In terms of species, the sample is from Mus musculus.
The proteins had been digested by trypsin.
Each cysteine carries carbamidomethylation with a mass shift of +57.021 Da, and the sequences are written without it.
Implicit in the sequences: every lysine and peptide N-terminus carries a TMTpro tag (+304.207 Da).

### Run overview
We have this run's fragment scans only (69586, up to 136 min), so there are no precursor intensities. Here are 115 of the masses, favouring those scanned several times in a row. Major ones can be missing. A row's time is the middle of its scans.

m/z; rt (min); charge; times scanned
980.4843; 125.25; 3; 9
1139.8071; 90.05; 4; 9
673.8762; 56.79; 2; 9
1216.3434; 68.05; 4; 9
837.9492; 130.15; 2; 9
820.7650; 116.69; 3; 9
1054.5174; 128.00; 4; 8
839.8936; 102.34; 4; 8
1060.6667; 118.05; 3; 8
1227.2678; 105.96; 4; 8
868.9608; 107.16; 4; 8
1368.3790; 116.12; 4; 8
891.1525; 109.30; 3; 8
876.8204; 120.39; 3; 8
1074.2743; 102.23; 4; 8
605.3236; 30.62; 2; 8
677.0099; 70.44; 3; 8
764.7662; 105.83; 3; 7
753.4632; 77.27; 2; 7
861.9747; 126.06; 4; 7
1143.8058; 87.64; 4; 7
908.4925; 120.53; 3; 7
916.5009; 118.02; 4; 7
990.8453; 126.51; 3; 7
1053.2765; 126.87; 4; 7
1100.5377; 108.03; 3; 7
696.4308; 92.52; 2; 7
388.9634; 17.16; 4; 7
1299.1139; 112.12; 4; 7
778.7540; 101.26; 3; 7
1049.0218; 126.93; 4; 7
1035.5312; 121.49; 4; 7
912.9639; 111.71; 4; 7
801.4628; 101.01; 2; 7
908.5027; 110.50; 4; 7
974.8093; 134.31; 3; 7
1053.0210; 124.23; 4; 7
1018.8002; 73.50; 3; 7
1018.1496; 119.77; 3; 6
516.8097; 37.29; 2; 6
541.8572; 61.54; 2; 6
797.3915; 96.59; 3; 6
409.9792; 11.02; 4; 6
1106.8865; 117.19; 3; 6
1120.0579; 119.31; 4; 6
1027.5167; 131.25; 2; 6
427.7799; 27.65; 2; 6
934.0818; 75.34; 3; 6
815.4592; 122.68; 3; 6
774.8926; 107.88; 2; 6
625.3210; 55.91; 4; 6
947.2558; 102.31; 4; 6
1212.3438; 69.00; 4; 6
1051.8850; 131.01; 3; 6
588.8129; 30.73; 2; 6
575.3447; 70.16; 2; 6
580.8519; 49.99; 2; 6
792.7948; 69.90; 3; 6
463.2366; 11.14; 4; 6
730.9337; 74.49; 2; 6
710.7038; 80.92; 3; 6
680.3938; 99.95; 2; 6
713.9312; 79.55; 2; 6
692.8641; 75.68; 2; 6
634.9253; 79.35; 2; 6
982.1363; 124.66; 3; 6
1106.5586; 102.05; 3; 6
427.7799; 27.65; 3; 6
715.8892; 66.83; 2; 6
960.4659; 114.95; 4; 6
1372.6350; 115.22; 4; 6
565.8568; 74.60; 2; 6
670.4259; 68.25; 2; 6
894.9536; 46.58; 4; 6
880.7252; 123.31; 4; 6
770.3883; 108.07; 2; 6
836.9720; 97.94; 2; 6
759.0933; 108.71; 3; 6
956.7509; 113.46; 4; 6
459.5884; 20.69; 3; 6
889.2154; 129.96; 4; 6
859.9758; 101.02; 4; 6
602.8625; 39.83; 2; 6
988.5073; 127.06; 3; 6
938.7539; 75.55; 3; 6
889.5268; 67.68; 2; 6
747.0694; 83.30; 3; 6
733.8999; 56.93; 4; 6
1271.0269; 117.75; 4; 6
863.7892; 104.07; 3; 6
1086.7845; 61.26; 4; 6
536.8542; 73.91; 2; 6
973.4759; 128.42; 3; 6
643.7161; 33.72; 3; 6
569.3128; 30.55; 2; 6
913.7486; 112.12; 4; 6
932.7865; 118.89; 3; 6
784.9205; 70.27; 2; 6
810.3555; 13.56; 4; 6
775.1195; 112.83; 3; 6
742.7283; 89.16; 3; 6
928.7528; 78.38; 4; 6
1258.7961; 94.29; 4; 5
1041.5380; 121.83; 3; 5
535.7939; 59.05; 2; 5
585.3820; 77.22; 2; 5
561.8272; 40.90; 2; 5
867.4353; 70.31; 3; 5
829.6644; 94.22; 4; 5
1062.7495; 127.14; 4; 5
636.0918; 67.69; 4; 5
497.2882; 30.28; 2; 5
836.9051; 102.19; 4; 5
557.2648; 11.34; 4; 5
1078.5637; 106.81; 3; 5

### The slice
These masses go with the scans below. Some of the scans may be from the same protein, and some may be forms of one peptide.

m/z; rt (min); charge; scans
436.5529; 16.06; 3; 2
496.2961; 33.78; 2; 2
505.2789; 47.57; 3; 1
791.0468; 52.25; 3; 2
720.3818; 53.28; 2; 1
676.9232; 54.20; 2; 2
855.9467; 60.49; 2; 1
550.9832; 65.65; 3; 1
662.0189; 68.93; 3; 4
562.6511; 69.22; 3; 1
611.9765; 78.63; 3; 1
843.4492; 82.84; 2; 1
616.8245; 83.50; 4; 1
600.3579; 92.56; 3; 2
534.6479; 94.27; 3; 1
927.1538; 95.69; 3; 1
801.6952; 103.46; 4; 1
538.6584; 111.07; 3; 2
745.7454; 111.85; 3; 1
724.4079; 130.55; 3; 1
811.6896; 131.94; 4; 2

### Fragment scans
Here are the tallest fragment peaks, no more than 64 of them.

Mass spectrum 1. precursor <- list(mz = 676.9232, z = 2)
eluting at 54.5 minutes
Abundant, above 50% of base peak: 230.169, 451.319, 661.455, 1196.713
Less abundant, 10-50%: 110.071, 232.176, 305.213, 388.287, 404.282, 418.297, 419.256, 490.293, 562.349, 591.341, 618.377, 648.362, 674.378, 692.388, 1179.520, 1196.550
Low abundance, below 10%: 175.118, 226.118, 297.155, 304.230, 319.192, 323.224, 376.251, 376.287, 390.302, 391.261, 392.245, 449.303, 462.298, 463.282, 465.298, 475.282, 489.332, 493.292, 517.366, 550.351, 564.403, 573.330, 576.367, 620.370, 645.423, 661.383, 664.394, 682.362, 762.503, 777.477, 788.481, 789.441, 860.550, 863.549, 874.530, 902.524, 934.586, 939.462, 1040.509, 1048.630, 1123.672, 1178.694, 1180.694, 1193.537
Leading candidate: NATTPLK
Confidence in the match: 99%
From: Survival motor neuron protein (Smn1, P97801)
Assigned peaks: cleaved tag 305.213, a1 391.261, b1 419.256, y1 451.319, a2 462.298, b2 490.293, y2 564.403, b3-H2O 573.330, b3 591.341, y3 661.455, a4 664.394, b4-H2O 674.378, b4 692.388, y4 762.503, b5 789.441, y5 863.549, a6 874.530, b6 902.524, y6 934.586

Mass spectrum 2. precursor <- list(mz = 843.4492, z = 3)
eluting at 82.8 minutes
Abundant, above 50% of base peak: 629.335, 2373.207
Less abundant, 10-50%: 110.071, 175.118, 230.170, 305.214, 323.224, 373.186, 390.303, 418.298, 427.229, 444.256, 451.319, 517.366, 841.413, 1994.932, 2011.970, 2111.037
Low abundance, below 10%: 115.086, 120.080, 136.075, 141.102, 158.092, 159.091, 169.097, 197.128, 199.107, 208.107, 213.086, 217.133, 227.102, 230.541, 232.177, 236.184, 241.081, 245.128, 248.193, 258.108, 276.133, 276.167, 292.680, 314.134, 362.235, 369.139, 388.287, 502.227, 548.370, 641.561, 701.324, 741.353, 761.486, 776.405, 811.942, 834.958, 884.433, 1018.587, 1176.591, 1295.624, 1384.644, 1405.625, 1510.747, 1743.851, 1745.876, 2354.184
Leading candidate: IVPFQEQAWQRPDGQPATR
Confidence in the match: 99%
From: Basement membrane-specific heparan sulfate proteoglycan core protein (Hspg2, Q05793)
Assigned peaks: immonium F 120.080, int PA-CO 141.102, y1-NH3 158.092, immonium W 159.091, int PA 169.097, y1 175.118, int VP 197.128, int PD 213.086, int PF-CO 217.133, int PF 245.128, int QE 258.108, int FQ 276.133, y2 276.167, cleaved tag 305.214, int PFQ 373.186, a1 390.303, b1 418.298, y4-NH3 427.229, y4 444.256, int PFQE 502.227, b2 517.366, y6 629.335, int PFQEQA 701.324, b4 761.486, y8 841.413, y15++ 884.433, b6 1018.587, y13 1510.747, y17-NH3 1994.932, y17 2011.970, y18 2111.037

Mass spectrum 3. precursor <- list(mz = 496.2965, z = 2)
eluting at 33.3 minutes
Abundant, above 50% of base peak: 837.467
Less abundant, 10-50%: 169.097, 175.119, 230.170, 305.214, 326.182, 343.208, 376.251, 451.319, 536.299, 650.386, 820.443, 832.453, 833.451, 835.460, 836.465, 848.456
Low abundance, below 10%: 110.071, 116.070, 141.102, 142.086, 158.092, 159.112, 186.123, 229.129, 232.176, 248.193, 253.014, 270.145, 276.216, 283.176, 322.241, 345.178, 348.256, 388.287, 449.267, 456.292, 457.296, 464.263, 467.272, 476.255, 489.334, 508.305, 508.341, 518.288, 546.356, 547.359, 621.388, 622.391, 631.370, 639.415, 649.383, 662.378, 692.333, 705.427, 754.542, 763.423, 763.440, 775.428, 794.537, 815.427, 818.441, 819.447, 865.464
Leading candidate: GSSLPAR
Confidence in the match: 85%
From: Basement membrane-specific heparan sulfate proteoglycan core protein (Hspg2, Q05793)
Assigned peaks: y1-NH3 158.092, y1 175.119, y2-NH3 229.129, cleaved tag 305.214, y3-NH3 326.182, y3 343.208, b2 449.267, y4 456.292, a3 508.305, b3-H2O 518.288, b3 536.299, a4 621.388, b4-H2O 631.370, b4 649.383

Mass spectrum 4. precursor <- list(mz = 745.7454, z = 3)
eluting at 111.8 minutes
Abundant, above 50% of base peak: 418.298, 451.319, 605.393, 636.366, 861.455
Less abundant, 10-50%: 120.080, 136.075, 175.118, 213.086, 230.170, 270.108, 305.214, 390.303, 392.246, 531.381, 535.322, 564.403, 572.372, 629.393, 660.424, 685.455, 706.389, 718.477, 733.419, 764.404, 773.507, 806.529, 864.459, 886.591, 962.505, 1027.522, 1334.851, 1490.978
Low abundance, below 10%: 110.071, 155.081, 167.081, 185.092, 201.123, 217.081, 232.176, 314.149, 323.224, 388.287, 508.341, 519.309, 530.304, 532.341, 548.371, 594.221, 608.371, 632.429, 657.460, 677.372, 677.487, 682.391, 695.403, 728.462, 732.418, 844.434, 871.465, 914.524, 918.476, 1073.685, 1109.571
Leading candidate: SPFPMYSDTVELIK
Confidence in the match: 99%
From: AF4/FMR2 family member 4 (Aff4, Q9ESC8)
Assigned peaks: immonium F 120.080, immonium Y 136.075, cleaved tag 305.214, b1 392.246, y1 451.319, y2 564.403, int PMYSD 594.221, a3 608.371, b3 636.366, y3 677.487, b4 733.419, y4 806.529, b5 864.459, b6 1027.522
Probable co-eluting peptide: LLELLPGK/2 at m/z 745.99, with y2 508.341, b2 531.381, y3 605.393, b3 660.424, y4 718.477, b4 773.507, b5 886.591, y7 1073.685

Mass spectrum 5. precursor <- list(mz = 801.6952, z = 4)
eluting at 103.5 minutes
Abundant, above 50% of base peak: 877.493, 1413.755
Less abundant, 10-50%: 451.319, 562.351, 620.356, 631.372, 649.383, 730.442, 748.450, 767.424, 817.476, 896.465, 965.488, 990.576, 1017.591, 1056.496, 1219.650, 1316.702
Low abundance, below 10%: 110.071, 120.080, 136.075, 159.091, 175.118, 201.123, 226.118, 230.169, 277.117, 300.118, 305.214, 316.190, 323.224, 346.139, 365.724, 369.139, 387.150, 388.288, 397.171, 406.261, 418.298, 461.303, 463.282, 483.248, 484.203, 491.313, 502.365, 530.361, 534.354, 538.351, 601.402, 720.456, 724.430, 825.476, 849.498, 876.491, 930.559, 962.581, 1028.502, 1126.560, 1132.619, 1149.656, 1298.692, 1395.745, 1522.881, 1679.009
Leading candidate: SVEFECLALGDPKPQVTWSK
Confidence in the match: 99%
From: Basement membrane-specific heparan sulfate proteoglycan core protein (Hspg2, Q05793)
Assigned peaks: immonium F 120.080, immonium W 159.091, cleaved tag 305.214, y1 451.319, b2 491.313, y2 538.351, b3 620.356, y3 724.430, b4 767.424, y4 825.476, b5 896.465, a6 1028.502, b6 1056.496, y7 1149.656, y9 1679.009

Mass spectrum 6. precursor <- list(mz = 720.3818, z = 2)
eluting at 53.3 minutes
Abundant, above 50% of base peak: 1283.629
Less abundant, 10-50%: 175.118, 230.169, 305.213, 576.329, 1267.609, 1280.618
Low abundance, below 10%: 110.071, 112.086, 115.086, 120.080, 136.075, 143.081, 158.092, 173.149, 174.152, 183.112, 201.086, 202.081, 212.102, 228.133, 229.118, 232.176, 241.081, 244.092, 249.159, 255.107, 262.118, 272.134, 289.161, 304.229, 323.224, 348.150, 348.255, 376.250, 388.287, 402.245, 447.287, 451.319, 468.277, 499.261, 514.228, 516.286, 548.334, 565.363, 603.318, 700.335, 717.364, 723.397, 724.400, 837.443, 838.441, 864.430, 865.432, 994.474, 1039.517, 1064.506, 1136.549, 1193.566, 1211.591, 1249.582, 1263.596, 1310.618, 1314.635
Leading candidate: AAEFNSNLNR
Confidence in the match: 99%
From: PHD finger protein 10 (Phf10, Q9D8M7)
Assigned peaks: immonium R-NH3 112.086, immonium F 120.080, y1-NH3 158.092, y1 175.118, y2-NH3 272.134, y2 289.161, cleaved tag 305.213, a1 348.255, b1 376.250, y3 402.245, b2 447.287, y4-NH3 499.261, y4 516.286, a3 548.334, b3 576.329, y5 603.318, y6-NH3 700.335, y6 717.364, b4 723.397, b5 837.443, y7 864.430, y9 1064.506

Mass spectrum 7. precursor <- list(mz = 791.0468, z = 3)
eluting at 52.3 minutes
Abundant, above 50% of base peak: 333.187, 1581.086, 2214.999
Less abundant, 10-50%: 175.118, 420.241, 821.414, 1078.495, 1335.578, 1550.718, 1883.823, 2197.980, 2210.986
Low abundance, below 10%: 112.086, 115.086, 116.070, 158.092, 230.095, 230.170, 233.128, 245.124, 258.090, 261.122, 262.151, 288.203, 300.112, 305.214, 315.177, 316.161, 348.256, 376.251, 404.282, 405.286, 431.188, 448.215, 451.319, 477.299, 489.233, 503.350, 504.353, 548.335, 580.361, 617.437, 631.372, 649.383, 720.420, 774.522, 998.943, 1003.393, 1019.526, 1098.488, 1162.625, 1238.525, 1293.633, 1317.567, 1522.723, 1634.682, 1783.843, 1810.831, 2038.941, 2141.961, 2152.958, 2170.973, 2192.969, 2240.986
Leading candidate: ATATACRPCPCPYIDASR
Confidence in the match: 99%
From: Basement membrane-specific heparan sulfate proteoglycan core protein (Hspg2, Q05793)
Assigned peaks: immonium R-NH3 112.086, y1-NH3 158.092, y1 175.118, y2-NH3 245.124, y2 262.151, cleaved tag 305.214, y3-H2O 315.177, y3-NH3 316.161, y3 333.187, a1 348.256, b1 376.251, y4-NH3 431.188, y4 448.215, b2 477.299, int PYID 489.233, b3 548.335, b4-H2O 631.372, b4 649.383, b5 720.420, y7 821.414, b7-NH3 1019.526, y9 1078.495, y10 1238.525, b9 1293.633, y11-H2O 1317.567, y11 1335.578, a11 1522.723, b11 1550.718, y13-NH3 1634.682, b13 1810.831, b15 2038.941

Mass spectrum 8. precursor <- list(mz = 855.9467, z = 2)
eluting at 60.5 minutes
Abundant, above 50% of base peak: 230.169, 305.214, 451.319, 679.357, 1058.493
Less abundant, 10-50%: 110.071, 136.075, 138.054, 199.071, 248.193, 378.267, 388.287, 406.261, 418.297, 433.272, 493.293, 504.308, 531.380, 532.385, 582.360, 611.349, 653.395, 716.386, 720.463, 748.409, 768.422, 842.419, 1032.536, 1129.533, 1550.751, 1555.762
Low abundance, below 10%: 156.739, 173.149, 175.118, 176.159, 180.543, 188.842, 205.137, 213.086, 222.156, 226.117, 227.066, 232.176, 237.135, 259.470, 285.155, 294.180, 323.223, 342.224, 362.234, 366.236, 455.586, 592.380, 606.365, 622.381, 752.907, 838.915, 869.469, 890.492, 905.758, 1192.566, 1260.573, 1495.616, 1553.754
Leading candidate: TSADYTDAMK
Confidence in the match: 99%
From: NPC intracellular cholesterol transporter 1 (Npc1, O35604)
Assigned peaks: immonium Y 136.075, cleaved tag 305.214, a1 378.267, b1 406.261, y1 451.319, b2 493.293, y2 582.360, y3 653.395, b4 679.357, y4 768.422, b5 842.419, y5 869.469, y6 1032.536, b7 1058.493, b8 1129.533, b9 1260.573

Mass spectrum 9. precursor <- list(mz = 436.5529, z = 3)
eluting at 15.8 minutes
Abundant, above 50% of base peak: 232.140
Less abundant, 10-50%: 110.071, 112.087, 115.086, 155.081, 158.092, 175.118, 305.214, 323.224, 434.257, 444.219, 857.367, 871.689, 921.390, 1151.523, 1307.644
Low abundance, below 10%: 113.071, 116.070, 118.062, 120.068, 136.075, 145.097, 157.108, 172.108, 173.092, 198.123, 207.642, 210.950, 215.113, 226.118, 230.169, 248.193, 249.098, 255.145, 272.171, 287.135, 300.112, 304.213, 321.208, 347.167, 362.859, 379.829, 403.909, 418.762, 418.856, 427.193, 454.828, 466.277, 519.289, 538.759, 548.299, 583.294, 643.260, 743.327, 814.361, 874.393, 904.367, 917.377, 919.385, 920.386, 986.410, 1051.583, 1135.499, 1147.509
Leading candidate: ENCRPDGR
Confidence in the match: 99%
From: Exosome complex component RRP43 (Exosc8, Q9D753)
Assigned peaks: immonium R-NH3 112.087, y1-H2O 157.108, y1-NH3 158.092, y1 175.118, y2-NH3 215.113, y2 232.140, cleaved tag 305.214, y3 347.167, y4-NH3 427.193, b1 434.257, y4 444.219, b6++ 538.759, b2 548.299, y5-NH3 583.294, y6-NH3 743.327, y7-NH3 857.367, y7 874.393, precursor 1307.644

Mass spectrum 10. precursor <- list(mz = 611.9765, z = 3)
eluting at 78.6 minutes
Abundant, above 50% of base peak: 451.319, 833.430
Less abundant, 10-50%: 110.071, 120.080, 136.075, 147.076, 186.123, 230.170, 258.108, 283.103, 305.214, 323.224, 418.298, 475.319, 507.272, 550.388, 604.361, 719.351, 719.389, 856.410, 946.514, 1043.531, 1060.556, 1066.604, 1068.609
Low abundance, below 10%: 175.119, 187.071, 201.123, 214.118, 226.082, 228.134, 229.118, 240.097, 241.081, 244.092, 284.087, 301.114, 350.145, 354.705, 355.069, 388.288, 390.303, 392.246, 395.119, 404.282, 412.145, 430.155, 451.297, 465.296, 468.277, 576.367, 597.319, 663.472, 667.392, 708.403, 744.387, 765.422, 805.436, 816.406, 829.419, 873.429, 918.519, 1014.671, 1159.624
Leading candidate: LGEDNINVVEGNEQ
Confidence in the match: 99%
From: Serine protease 1 (PRSS1, P00760, Bos taurus), a common contaminant
Assigned peaks: y1 147.076, y2-H2O 258.108, int EGN-H2O 283.103, int EGN 301.114, cleaved tag 305.214, a1 390.303, b1 418.298, y4-NH3 430.155, b2 475.319, a3 576.367, b3 604.361, b4 719.389, a5 805.436, b5-NH3 816.406, b5 833.430, a6 918.519, b6 946.514, b7-NH3 1043.531, b7 1060.556, b8 1159.624

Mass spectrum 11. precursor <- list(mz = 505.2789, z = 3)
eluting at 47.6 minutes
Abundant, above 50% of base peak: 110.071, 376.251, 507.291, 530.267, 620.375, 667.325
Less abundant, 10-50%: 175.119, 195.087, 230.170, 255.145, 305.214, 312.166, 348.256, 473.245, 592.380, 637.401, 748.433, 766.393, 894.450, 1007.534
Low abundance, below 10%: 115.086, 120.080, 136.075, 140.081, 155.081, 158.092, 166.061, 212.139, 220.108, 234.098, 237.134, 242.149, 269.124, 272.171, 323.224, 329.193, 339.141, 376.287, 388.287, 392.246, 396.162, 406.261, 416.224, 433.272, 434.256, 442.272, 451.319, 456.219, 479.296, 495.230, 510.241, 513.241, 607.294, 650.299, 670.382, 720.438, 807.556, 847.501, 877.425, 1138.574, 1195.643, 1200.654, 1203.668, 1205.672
Leading candidate: AMLQVHGGSGPR
Confidence in the match: 99%
From: Basement membrane-specific heparan sulfate proteoglycan core protein (Hspg2, Q05793)
Assigned peaks: immonium H 110.071, int GP 155.081, y1-NH3 158.092, y1 175.119, int HG 195.087, int VH 237.134, int LQ 242.149, y2-NH3 255.145, y2 272.171, cleaved tag 305.214, y3-NH3 312.166, y3 329.193, int HGGS 339.141, a1 348.256, b1 376.251, y4 416.224, y5-NH3 456.219, y5 473.245, a2 479.296, b2 507.291, y6-NH3 513.241, y6 530.267, a3 592.380, b3 620.375, y7-NH3 650.299, y7 667.325, a4 720.438, b4 748.433, y8 766.393, b5 847.501, y9-NH3 877.425, y9 894.450, y10 1007.534, y11 1138.574

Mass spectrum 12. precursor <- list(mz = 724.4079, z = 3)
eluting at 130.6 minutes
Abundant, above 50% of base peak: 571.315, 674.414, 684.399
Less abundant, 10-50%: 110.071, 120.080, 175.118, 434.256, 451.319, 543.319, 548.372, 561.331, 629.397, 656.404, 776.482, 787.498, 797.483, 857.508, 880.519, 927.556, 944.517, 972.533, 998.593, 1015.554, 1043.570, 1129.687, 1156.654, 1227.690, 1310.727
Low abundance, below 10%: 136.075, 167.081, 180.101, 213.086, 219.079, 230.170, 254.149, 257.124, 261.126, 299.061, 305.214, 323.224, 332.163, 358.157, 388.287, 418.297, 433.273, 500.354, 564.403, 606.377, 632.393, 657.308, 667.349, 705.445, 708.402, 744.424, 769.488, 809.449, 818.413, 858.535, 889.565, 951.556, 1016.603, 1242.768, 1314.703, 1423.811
Leading candidate: EHLLM[Oxidation]ALADLDELLVR
Confidence in the match: 99%
From: Basement membrane-specific heparan sulfate proteoglycan core protein (Hspg2, Q05793)
Assigned peaks: immonium H 110.071, y1 175.118, int M[Oxidation]A 219.079, int LM[Oxidation] 261.126, cleaved tag 305.214, int LM[Oxidation]A 332.163, int LDE 358.157, b1 434.256, y4 500.354, a2 543.319, b2 571.315, y5 629.397, a3 656.404, b3 684.399, y6 744.424, a4 769.488, b4 797.483, y7 857.508, b5-CH4SO 880.519, b5 944.517, b6-CH4SO 951.556, y8 972.533, b6 1015.554, y9 1043.570, y10 1156.654, y11 1227.690, y12-CH4SO 1310.727, b9 1314.703, y13-CH4SO 1423.811

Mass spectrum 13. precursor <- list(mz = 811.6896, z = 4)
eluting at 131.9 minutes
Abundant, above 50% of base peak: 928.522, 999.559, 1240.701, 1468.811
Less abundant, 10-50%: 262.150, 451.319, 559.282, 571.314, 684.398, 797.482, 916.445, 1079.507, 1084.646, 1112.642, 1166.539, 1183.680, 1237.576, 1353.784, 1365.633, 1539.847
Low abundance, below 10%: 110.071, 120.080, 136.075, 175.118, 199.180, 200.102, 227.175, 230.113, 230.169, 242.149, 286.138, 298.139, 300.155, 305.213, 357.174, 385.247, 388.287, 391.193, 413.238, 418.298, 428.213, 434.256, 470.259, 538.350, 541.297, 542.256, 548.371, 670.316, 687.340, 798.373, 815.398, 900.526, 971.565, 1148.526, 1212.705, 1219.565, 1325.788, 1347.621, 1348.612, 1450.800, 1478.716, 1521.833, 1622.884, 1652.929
Leading candidate: EHLLMALAGIDALLIQASYTQQPAESR
Confidence in the match: 99%
From: Basement membrane-specific heparan sulfate proteoglycan core protein (Hspg2, Q05793)
Assigned peaks: immonium H 110.071, immonium Y 136.075, y1 175.118, int LL-CO 199.180, int QA 200.102, int LL 227.175, int TQ 230.113, int IQ 242.149, y2 262.150, int GID 286.138, int PAE 298.139, int IDA 300.155, cleaved tag 305.213, int AGID 357.174, y3 391.193, int IDAL 413.238, b1 434.256, y5-NH3 542.256, y5 559.282, b2 571.314, y6-NH3 670.316, b3 684.398, y6 687.340, b4 797.482, y7-NH3 798.373, y7 815.398, a5 900.526, y8 916.445, b5 928.522, a6 971.565, b6 999.559, y9 1079.507, a7 1084.646, b7 1112.642, y10-H2O 1148.526, y10 1166.539, b8 1183.680, a9 1212.705, y11-H2O 1219.565, y11 1237.576, b9 1240.701, a10 1325.788, y12-H2O 1347.621, y12-NH3 1348.612, b10 1353.784, y12 1365.633, b11-H2O 1450.800, b11 1468.811, y13 1478.716, b12-H2O 1521.833, b12 1539.847, b13 1652.929

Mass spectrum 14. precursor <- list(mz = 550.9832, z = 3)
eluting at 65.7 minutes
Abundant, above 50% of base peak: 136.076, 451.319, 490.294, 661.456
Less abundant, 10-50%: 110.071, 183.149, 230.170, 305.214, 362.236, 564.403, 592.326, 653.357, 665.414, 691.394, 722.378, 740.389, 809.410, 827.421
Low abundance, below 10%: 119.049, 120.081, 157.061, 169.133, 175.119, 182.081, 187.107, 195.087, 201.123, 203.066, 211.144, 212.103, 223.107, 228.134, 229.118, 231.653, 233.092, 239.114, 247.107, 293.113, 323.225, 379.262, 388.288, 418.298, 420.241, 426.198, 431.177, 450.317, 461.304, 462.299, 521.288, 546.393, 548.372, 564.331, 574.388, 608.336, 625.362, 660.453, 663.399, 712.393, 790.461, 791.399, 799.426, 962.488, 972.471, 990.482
Leading candidate: GQYSSYPIK
Confidence in the match: 99%
From: Protein transport protein Sec61 subunit alpha isoform 2 (Sec61a2, Q9JLR1)
Assigned peaks: immonium Y 136.076, int PI-CO 183.149, int PI 211.144, cleaved tag 305.214, b1 362.236, y1 451.319, a2 462.299, b2 490.294, y2-H2O 546.393, y2 564.403, a3 625.362, b3 653.357, y3 661.456, a4 712.393, b4-H2O 722.378, b4 740.389, a5 799.426, b5-H2O 809.410, b5 827.421, a6 962.488, b6-H2O 972.471, b6 990.482

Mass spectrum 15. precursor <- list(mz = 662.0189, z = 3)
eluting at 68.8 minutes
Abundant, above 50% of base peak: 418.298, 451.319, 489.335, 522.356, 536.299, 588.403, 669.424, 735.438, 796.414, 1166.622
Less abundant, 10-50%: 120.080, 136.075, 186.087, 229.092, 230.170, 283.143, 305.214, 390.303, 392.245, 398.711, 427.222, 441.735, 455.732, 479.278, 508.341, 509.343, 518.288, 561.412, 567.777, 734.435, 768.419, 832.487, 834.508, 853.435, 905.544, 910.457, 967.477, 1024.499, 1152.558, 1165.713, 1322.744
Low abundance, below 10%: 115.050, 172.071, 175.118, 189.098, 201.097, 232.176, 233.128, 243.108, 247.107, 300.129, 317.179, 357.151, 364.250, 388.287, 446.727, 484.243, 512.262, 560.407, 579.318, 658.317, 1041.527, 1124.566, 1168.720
Leading candidate: SSGPYGGGGQYFAK
Confidence in the match: 99%
From: Heterogeneous nuclear ribonucleoprotein A1 (Hnrnpa1, P49312)
Assigned peaks: int GG 115.050, immonium F 120.080, immonium Y 136.075, int GGG 172.071, int GQ 186.087, int GGGG 229.092, int GGQ 243.108, int GGGQ 300.129, cleaved tag 305.214, a1 364.250, b1 392.245, y1 451.319, b2 479.278, b3-H2O 518.288, y2 522.356, b3 536.299, y3 669.424, a5 768.419, b5 796.414, y4 832.487, b6 853.435, b7 910.457, b8 967.477, b9 1024.499, a10 1124.566, b10 1152.558

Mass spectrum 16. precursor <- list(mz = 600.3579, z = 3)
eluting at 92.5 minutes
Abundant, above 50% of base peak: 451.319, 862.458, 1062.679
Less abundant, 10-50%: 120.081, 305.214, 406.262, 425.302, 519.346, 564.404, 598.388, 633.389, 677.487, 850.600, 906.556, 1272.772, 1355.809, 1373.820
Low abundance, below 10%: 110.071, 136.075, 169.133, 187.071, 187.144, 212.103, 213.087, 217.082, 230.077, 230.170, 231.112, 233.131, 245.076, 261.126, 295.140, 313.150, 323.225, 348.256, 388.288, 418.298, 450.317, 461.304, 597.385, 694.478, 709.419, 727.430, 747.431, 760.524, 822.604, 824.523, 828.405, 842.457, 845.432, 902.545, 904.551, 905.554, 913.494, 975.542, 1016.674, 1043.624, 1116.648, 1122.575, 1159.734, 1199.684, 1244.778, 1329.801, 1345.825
Leading candidate: TLNNDIM[Oxidation]LIK
Confidence in the match: 95%
From: Serine protease 1 (PRSS1, P00760, Bos taurus) (or a close relative), a common contaminant
Assigned peaks: cleaved tag 305.214, b1 406.262, y1 451.319, b2 519.346, y2 564.404, b3 633.389, y3 677.487, b4 747.431, y4-CH4SO 760.524, y4 824.523, b5-NH3 845.432, b5 862.458, b6 975.542, b7 1122.575, y9-CH4SO 1329.801

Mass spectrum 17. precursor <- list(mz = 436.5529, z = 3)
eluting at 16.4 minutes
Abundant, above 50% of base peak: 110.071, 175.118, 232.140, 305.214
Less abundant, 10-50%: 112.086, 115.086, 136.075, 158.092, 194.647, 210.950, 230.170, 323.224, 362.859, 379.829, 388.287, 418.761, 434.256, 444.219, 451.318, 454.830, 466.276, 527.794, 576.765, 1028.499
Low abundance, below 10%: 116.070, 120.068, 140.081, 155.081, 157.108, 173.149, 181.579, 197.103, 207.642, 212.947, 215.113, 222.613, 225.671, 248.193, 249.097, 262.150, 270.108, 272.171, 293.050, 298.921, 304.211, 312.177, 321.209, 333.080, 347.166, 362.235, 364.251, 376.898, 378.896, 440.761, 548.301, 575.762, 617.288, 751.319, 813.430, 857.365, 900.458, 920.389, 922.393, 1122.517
Same precursor as scan 9. The peaks in common include that scan's b1, b2, y1, y2, y3 and y4.
Leading candidate: ENCRPDGR
Confidence in the match: 99%
From: Exosome complex component RRP43 (Exosc8, Q9D753)
Assigned peaks: immonium R-NH3 112.086, y1-H2O 157.108, y1-NH3 158.092, y1 175.118, y2-NH3 215.113, y4++ 222.613, y2 232.140, int PDG 270.108, cleaved tag 305.214, y3 347.166, b1 434.256, y4 444.219, b2 548.301, y7-NH3 857.365

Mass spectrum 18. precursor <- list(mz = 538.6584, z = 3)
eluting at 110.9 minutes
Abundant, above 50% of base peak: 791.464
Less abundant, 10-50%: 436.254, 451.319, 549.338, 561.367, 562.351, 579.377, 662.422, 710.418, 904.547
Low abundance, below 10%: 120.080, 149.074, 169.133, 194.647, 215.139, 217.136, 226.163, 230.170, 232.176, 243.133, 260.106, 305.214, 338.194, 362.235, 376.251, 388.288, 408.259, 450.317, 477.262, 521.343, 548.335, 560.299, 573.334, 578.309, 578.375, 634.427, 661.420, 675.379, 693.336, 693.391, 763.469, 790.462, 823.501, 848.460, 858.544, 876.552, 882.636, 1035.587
Leading candidate: MILEIMQK
Confidence in the match: 99%
From: Insulin-like growth factor 2 mRNA-binding protein 2 (Igf2bp2, Q5SF07)
Assigned peaks: int LE-CO 215.139, y1++ 226.163, int LE 243.133, int MQ 260.106, cleaved tag 305.214, a1 408.259, b1 436.254, y1 451.319, a2 521.343, b2 549.338, y2-H2O 561.367, y2-NH3 562.351, y2 579.377, a3 634.427, b3 662.422, y3-NH3 693.391, y3 710.418, a4 763.469, b4 791.464, y4 823.501, a5 876.552, b5 904.547, b6 1035.587

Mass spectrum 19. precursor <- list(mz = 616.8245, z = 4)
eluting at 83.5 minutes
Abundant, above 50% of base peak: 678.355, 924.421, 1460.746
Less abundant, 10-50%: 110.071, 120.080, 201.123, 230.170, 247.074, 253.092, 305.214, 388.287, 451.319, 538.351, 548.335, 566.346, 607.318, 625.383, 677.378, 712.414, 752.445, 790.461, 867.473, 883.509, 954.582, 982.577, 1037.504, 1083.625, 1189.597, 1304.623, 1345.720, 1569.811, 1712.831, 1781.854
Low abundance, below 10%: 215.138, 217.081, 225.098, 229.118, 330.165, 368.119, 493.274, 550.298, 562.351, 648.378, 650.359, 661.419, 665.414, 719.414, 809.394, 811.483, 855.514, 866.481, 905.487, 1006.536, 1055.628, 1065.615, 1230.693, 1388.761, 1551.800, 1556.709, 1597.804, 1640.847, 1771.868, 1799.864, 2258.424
Leading candidate: RGFAFVTFDDHDSVDK
Confidence in the match: 99%
From: Heterogeneous nuclear ribonucleoprotein A1 (Hnrnpa1, P49312)
Assigned peaks: immonium H 110.071, immonium F 120.080, int VT 201.123, int DH-CO 225.098, int DH 253.092, cleaved tag 305.214, int DDH 368.119, y1 451.319, y2-H2O 548.335, y2 566.346, b3-NH3 648.378, b4-NH3 719.414, y4 752.445, a5 855.514, b5-NH3 866.481, y5 867.473, b5 883.509, a6 954.582, b6 982.577, a7 1055.628, b7-H2O 1065.615, b7 1083.625, b8 1230.693, b9 1345.720, b10 1460.746, a11 1569.811, b11 1597.804, b12 1712.831, a13 1771.868, b13-H2O 1781.854, b13 1799.864
Probable co-eluting peptide: GMGGAMDLVSSSK/3 at m/z 616.67, with b2 493.274, y2 538.351, b3 550.298, b4 607.318, y3 625.383, b5 678.355, y4 712.414, b6 809.394, y5 811.483, b7 924.421, b8 1037.504

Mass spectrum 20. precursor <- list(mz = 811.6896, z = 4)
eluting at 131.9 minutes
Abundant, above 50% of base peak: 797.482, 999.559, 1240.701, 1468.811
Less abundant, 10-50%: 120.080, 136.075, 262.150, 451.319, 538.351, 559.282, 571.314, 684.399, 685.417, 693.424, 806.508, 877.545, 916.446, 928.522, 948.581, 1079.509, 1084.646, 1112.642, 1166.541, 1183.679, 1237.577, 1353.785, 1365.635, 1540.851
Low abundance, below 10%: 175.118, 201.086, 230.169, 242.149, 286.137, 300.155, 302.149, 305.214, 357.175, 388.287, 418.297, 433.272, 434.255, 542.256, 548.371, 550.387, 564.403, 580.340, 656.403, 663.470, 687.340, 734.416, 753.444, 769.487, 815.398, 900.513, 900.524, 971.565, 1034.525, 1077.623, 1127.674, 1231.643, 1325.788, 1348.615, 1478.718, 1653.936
The same precursor as scan 13 and at about the same time. Shared peaks include that scan's y6, y7, y8, y9, y10, y11, y12 and y13.
Leading candidate: EHLLMALAGIDALLIQASYTQQPAESR
Confidence in the match: 99%
From: Basement membrane-specific heparan sulfate proteoglycan core protein (Hspg2, Q05793)
Assigned peaks: immonium Y 136.075, y1 175.118, int AE 201.086, int IQ 242.149, y2 262.150, int GID 286.137, int IDA 300.155, cleaved tag 305.214, int AGID 357.175, b1 434.255, y5-NH3 542.256, y5 559.282, b2 571.314, a3 656.403, b3 684.399, y6 687.340, a4 769.487, b4 797.482, y7 815.398, a5 900.524, y8 916.446, b5 928.522, a6 971.565, b6 999.559, y9 1079.509, a7 1084.646, b7 1112.642, y10 1166.541, b8 1183.679, y11 1237.577, b9 1240.701, a10 1325.788, y12-NH3 1348.615, b10 1353.785, y12 1365.635, b11 1468.811, y13 1478.718

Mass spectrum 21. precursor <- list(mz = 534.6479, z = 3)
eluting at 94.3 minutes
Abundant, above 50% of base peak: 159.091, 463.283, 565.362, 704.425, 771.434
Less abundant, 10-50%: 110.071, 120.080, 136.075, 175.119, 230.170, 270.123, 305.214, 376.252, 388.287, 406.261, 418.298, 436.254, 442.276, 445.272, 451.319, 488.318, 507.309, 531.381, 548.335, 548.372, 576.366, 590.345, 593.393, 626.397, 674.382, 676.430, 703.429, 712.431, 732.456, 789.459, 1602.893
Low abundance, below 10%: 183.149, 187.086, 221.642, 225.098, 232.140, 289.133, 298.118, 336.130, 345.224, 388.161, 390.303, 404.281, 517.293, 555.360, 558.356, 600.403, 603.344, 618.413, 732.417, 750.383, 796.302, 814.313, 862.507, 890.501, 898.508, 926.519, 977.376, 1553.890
Leading candidate: ASLQWFNK
Confidence in the match: 99%
From: Nuclear envelope pore membrane protein POM 121 (Pom121, Q8K3Z9)
Assigned peaks: immonium F 120.080, immonium W 159.091, cleaved tag 305.214, b1 376.252, b2-H2O 445.272, y1 451.319, b2 463.283, y2-NH3 548.335, a3 548.372, b3-H2O 558.356, y2 565.362, b3 576.366, a4 676.430, b4 704.425, y3 712.431, a5 862.507, b5 890.501, y4 898.508

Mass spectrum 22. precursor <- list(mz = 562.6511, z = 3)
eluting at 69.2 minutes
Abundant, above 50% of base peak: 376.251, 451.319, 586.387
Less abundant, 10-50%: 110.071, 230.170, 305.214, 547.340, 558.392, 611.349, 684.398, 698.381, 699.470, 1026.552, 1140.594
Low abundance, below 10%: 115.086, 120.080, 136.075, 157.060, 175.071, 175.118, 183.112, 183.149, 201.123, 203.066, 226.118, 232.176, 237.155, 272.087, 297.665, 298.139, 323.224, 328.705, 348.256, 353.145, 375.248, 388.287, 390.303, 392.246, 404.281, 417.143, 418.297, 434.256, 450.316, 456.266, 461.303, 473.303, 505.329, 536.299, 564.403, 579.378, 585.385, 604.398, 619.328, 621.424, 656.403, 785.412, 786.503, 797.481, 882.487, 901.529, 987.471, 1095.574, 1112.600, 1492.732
Leading candidate: APILSDSSCK
Confidence in the match: 99%
From: Serine protease 1 (PRSS1, P00760, Bos taurus), a common contaminant
Assigned peaks: int SS-H2O 157.060, int SS 175.071, int LS-H2O 183.112, int LS 201.123, int SD 203.066, y2-NH3++ 297.665, cleaved tag 305.214, a1 348.256, b1 376.251, y1 451.319, b2 473.303, a3 558.392, b3 586.387, y2 611.349, y3 698.381, b4 699.470, y4 785.412, b5 786.503, b6 901.529, y6 987.471

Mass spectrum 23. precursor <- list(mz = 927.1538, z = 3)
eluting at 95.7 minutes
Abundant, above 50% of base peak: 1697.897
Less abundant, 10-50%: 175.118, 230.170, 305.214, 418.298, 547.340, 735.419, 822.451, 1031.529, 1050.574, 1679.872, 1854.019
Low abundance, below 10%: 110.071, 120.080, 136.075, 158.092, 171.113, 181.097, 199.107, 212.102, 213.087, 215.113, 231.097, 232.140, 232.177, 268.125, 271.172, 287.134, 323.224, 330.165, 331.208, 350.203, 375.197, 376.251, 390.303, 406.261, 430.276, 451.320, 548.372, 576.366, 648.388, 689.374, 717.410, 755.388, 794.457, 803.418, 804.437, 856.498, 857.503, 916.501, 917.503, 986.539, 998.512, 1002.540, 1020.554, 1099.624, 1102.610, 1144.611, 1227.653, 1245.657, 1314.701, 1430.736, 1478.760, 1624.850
Leading candidate: IETSSPTVTEGQTLDLNCVVVGR
Confidence in the match: 99%
From: a variant or close relative of Basement membrane-specific heparan sulfate proteoglycan core protein (Hspg2, Q05793)
Assigned peaks: y1-NH3 158.092, y1 175.118, y2-NH3 215.113, y2 232.140, int GQT 287.134, cleaved tag 305.214, int VTE 330.165, y3 331.208, a1 390.303, b1 418.298, y4 430.276, b2 547.340, b3 648.388, y6 689.374, b4-H2O 717.410, b4 735.419, a5 794.457, y7 803.418, b5-H2O 804.437, b5 822.451, y8 916.501, b7-H2O 1002.540, b7 1020.554, y9 1031.529, y10 1144.611, y11-H2O 1227.653, y11 1245.657, y13 1430.736

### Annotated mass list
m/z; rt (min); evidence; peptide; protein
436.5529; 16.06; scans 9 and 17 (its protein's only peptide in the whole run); ENCRPDGR; Exosc8 (rests on one peptide)
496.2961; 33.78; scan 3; GSSLPAR; Hspg2
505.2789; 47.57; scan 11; AMLQVHGGSGPR; Hspg2
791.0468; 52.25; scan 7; ATATACRPCPCPYIDASR; Hspg2
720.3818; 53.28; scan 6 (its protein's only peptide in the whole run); AAEFNSNLNR; Phf10 (rests on one peptide)
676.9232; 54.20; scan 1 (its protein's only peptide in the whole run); NATTPLK; Smn1 (rests on one peptide)
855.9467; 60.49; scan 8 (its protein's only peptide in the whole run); TSADYTDAMK; Npc1 (rests on one peptide)
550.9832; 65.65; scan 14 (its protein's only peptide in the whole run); GQYSSYPIK; Sec61a2 (rests on one peptide)
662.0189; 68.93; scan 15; SSGPYGGGGQYFAK; Hnrnpa1
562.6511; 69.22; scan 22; APILSDSSCK; PRSS1 of Bos taurus, a contaminant
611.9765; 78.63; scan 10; LGEDNINVVEGNEQ; PRSS1 of Bos taurus, a contaminant
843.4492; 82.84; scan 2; IVPFQEQAWQRPDGQPATR; Hspg2
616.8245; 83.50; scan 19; RGFAFVTFDDHDSVDK; Hnrnpa1
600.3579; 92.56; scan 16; TLNNDIM[Oxidation]LIK; PRSS1 of Bos taurus (or a close relative), a contaminant
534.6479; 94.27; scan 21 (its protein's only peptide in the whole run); ASLQWFNK; Pom121 (rests on one peptide)
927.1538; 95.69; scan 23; IETSSPTVTEGQTLDLNCVVVGR; a variant or close relative of Hspg2
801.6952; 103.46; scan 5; SVEFECLALGDPKPQVTWSK; Hspg2
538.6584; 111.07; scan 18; MILEIMQK; Igf2bp2
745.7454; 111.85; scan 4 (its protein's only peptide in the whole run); SPFPMYSDTVELIK; Aff4 (rests on one peptide)
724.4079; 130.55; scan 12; EHLLM[Oxidation]ALADLDELLVR; Hspg2
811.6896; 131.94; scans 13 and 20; EHLLMALAGIDALLIQASYTQQPAESR; Hspg2

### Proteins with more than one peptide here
- Scans 2, 3, 5, 7, 11, 12, 13, 20 and 23: 8 peptides of Basement membrane-specific heparan sulfate proteoglycan core protein (Hspg2, Q05793) or of its close relatives.
- Scans 10, 16 and 22: 3 peptides of Serine protease 1 (PRSS1, P00760, Bos taurus), a common contaminant. These scans cover residues 73-86, 103-112 and 163-172 of its 246 residues. 1 of the peptides could also come from a close relative.
- Scans 15 and 19: 2 peptides of Heterogeneous nuclear ribonucleoprotein A1 (Hnrnpa1, P49312). These scans cover residues 146-161 and 285-298 of its 320 residues.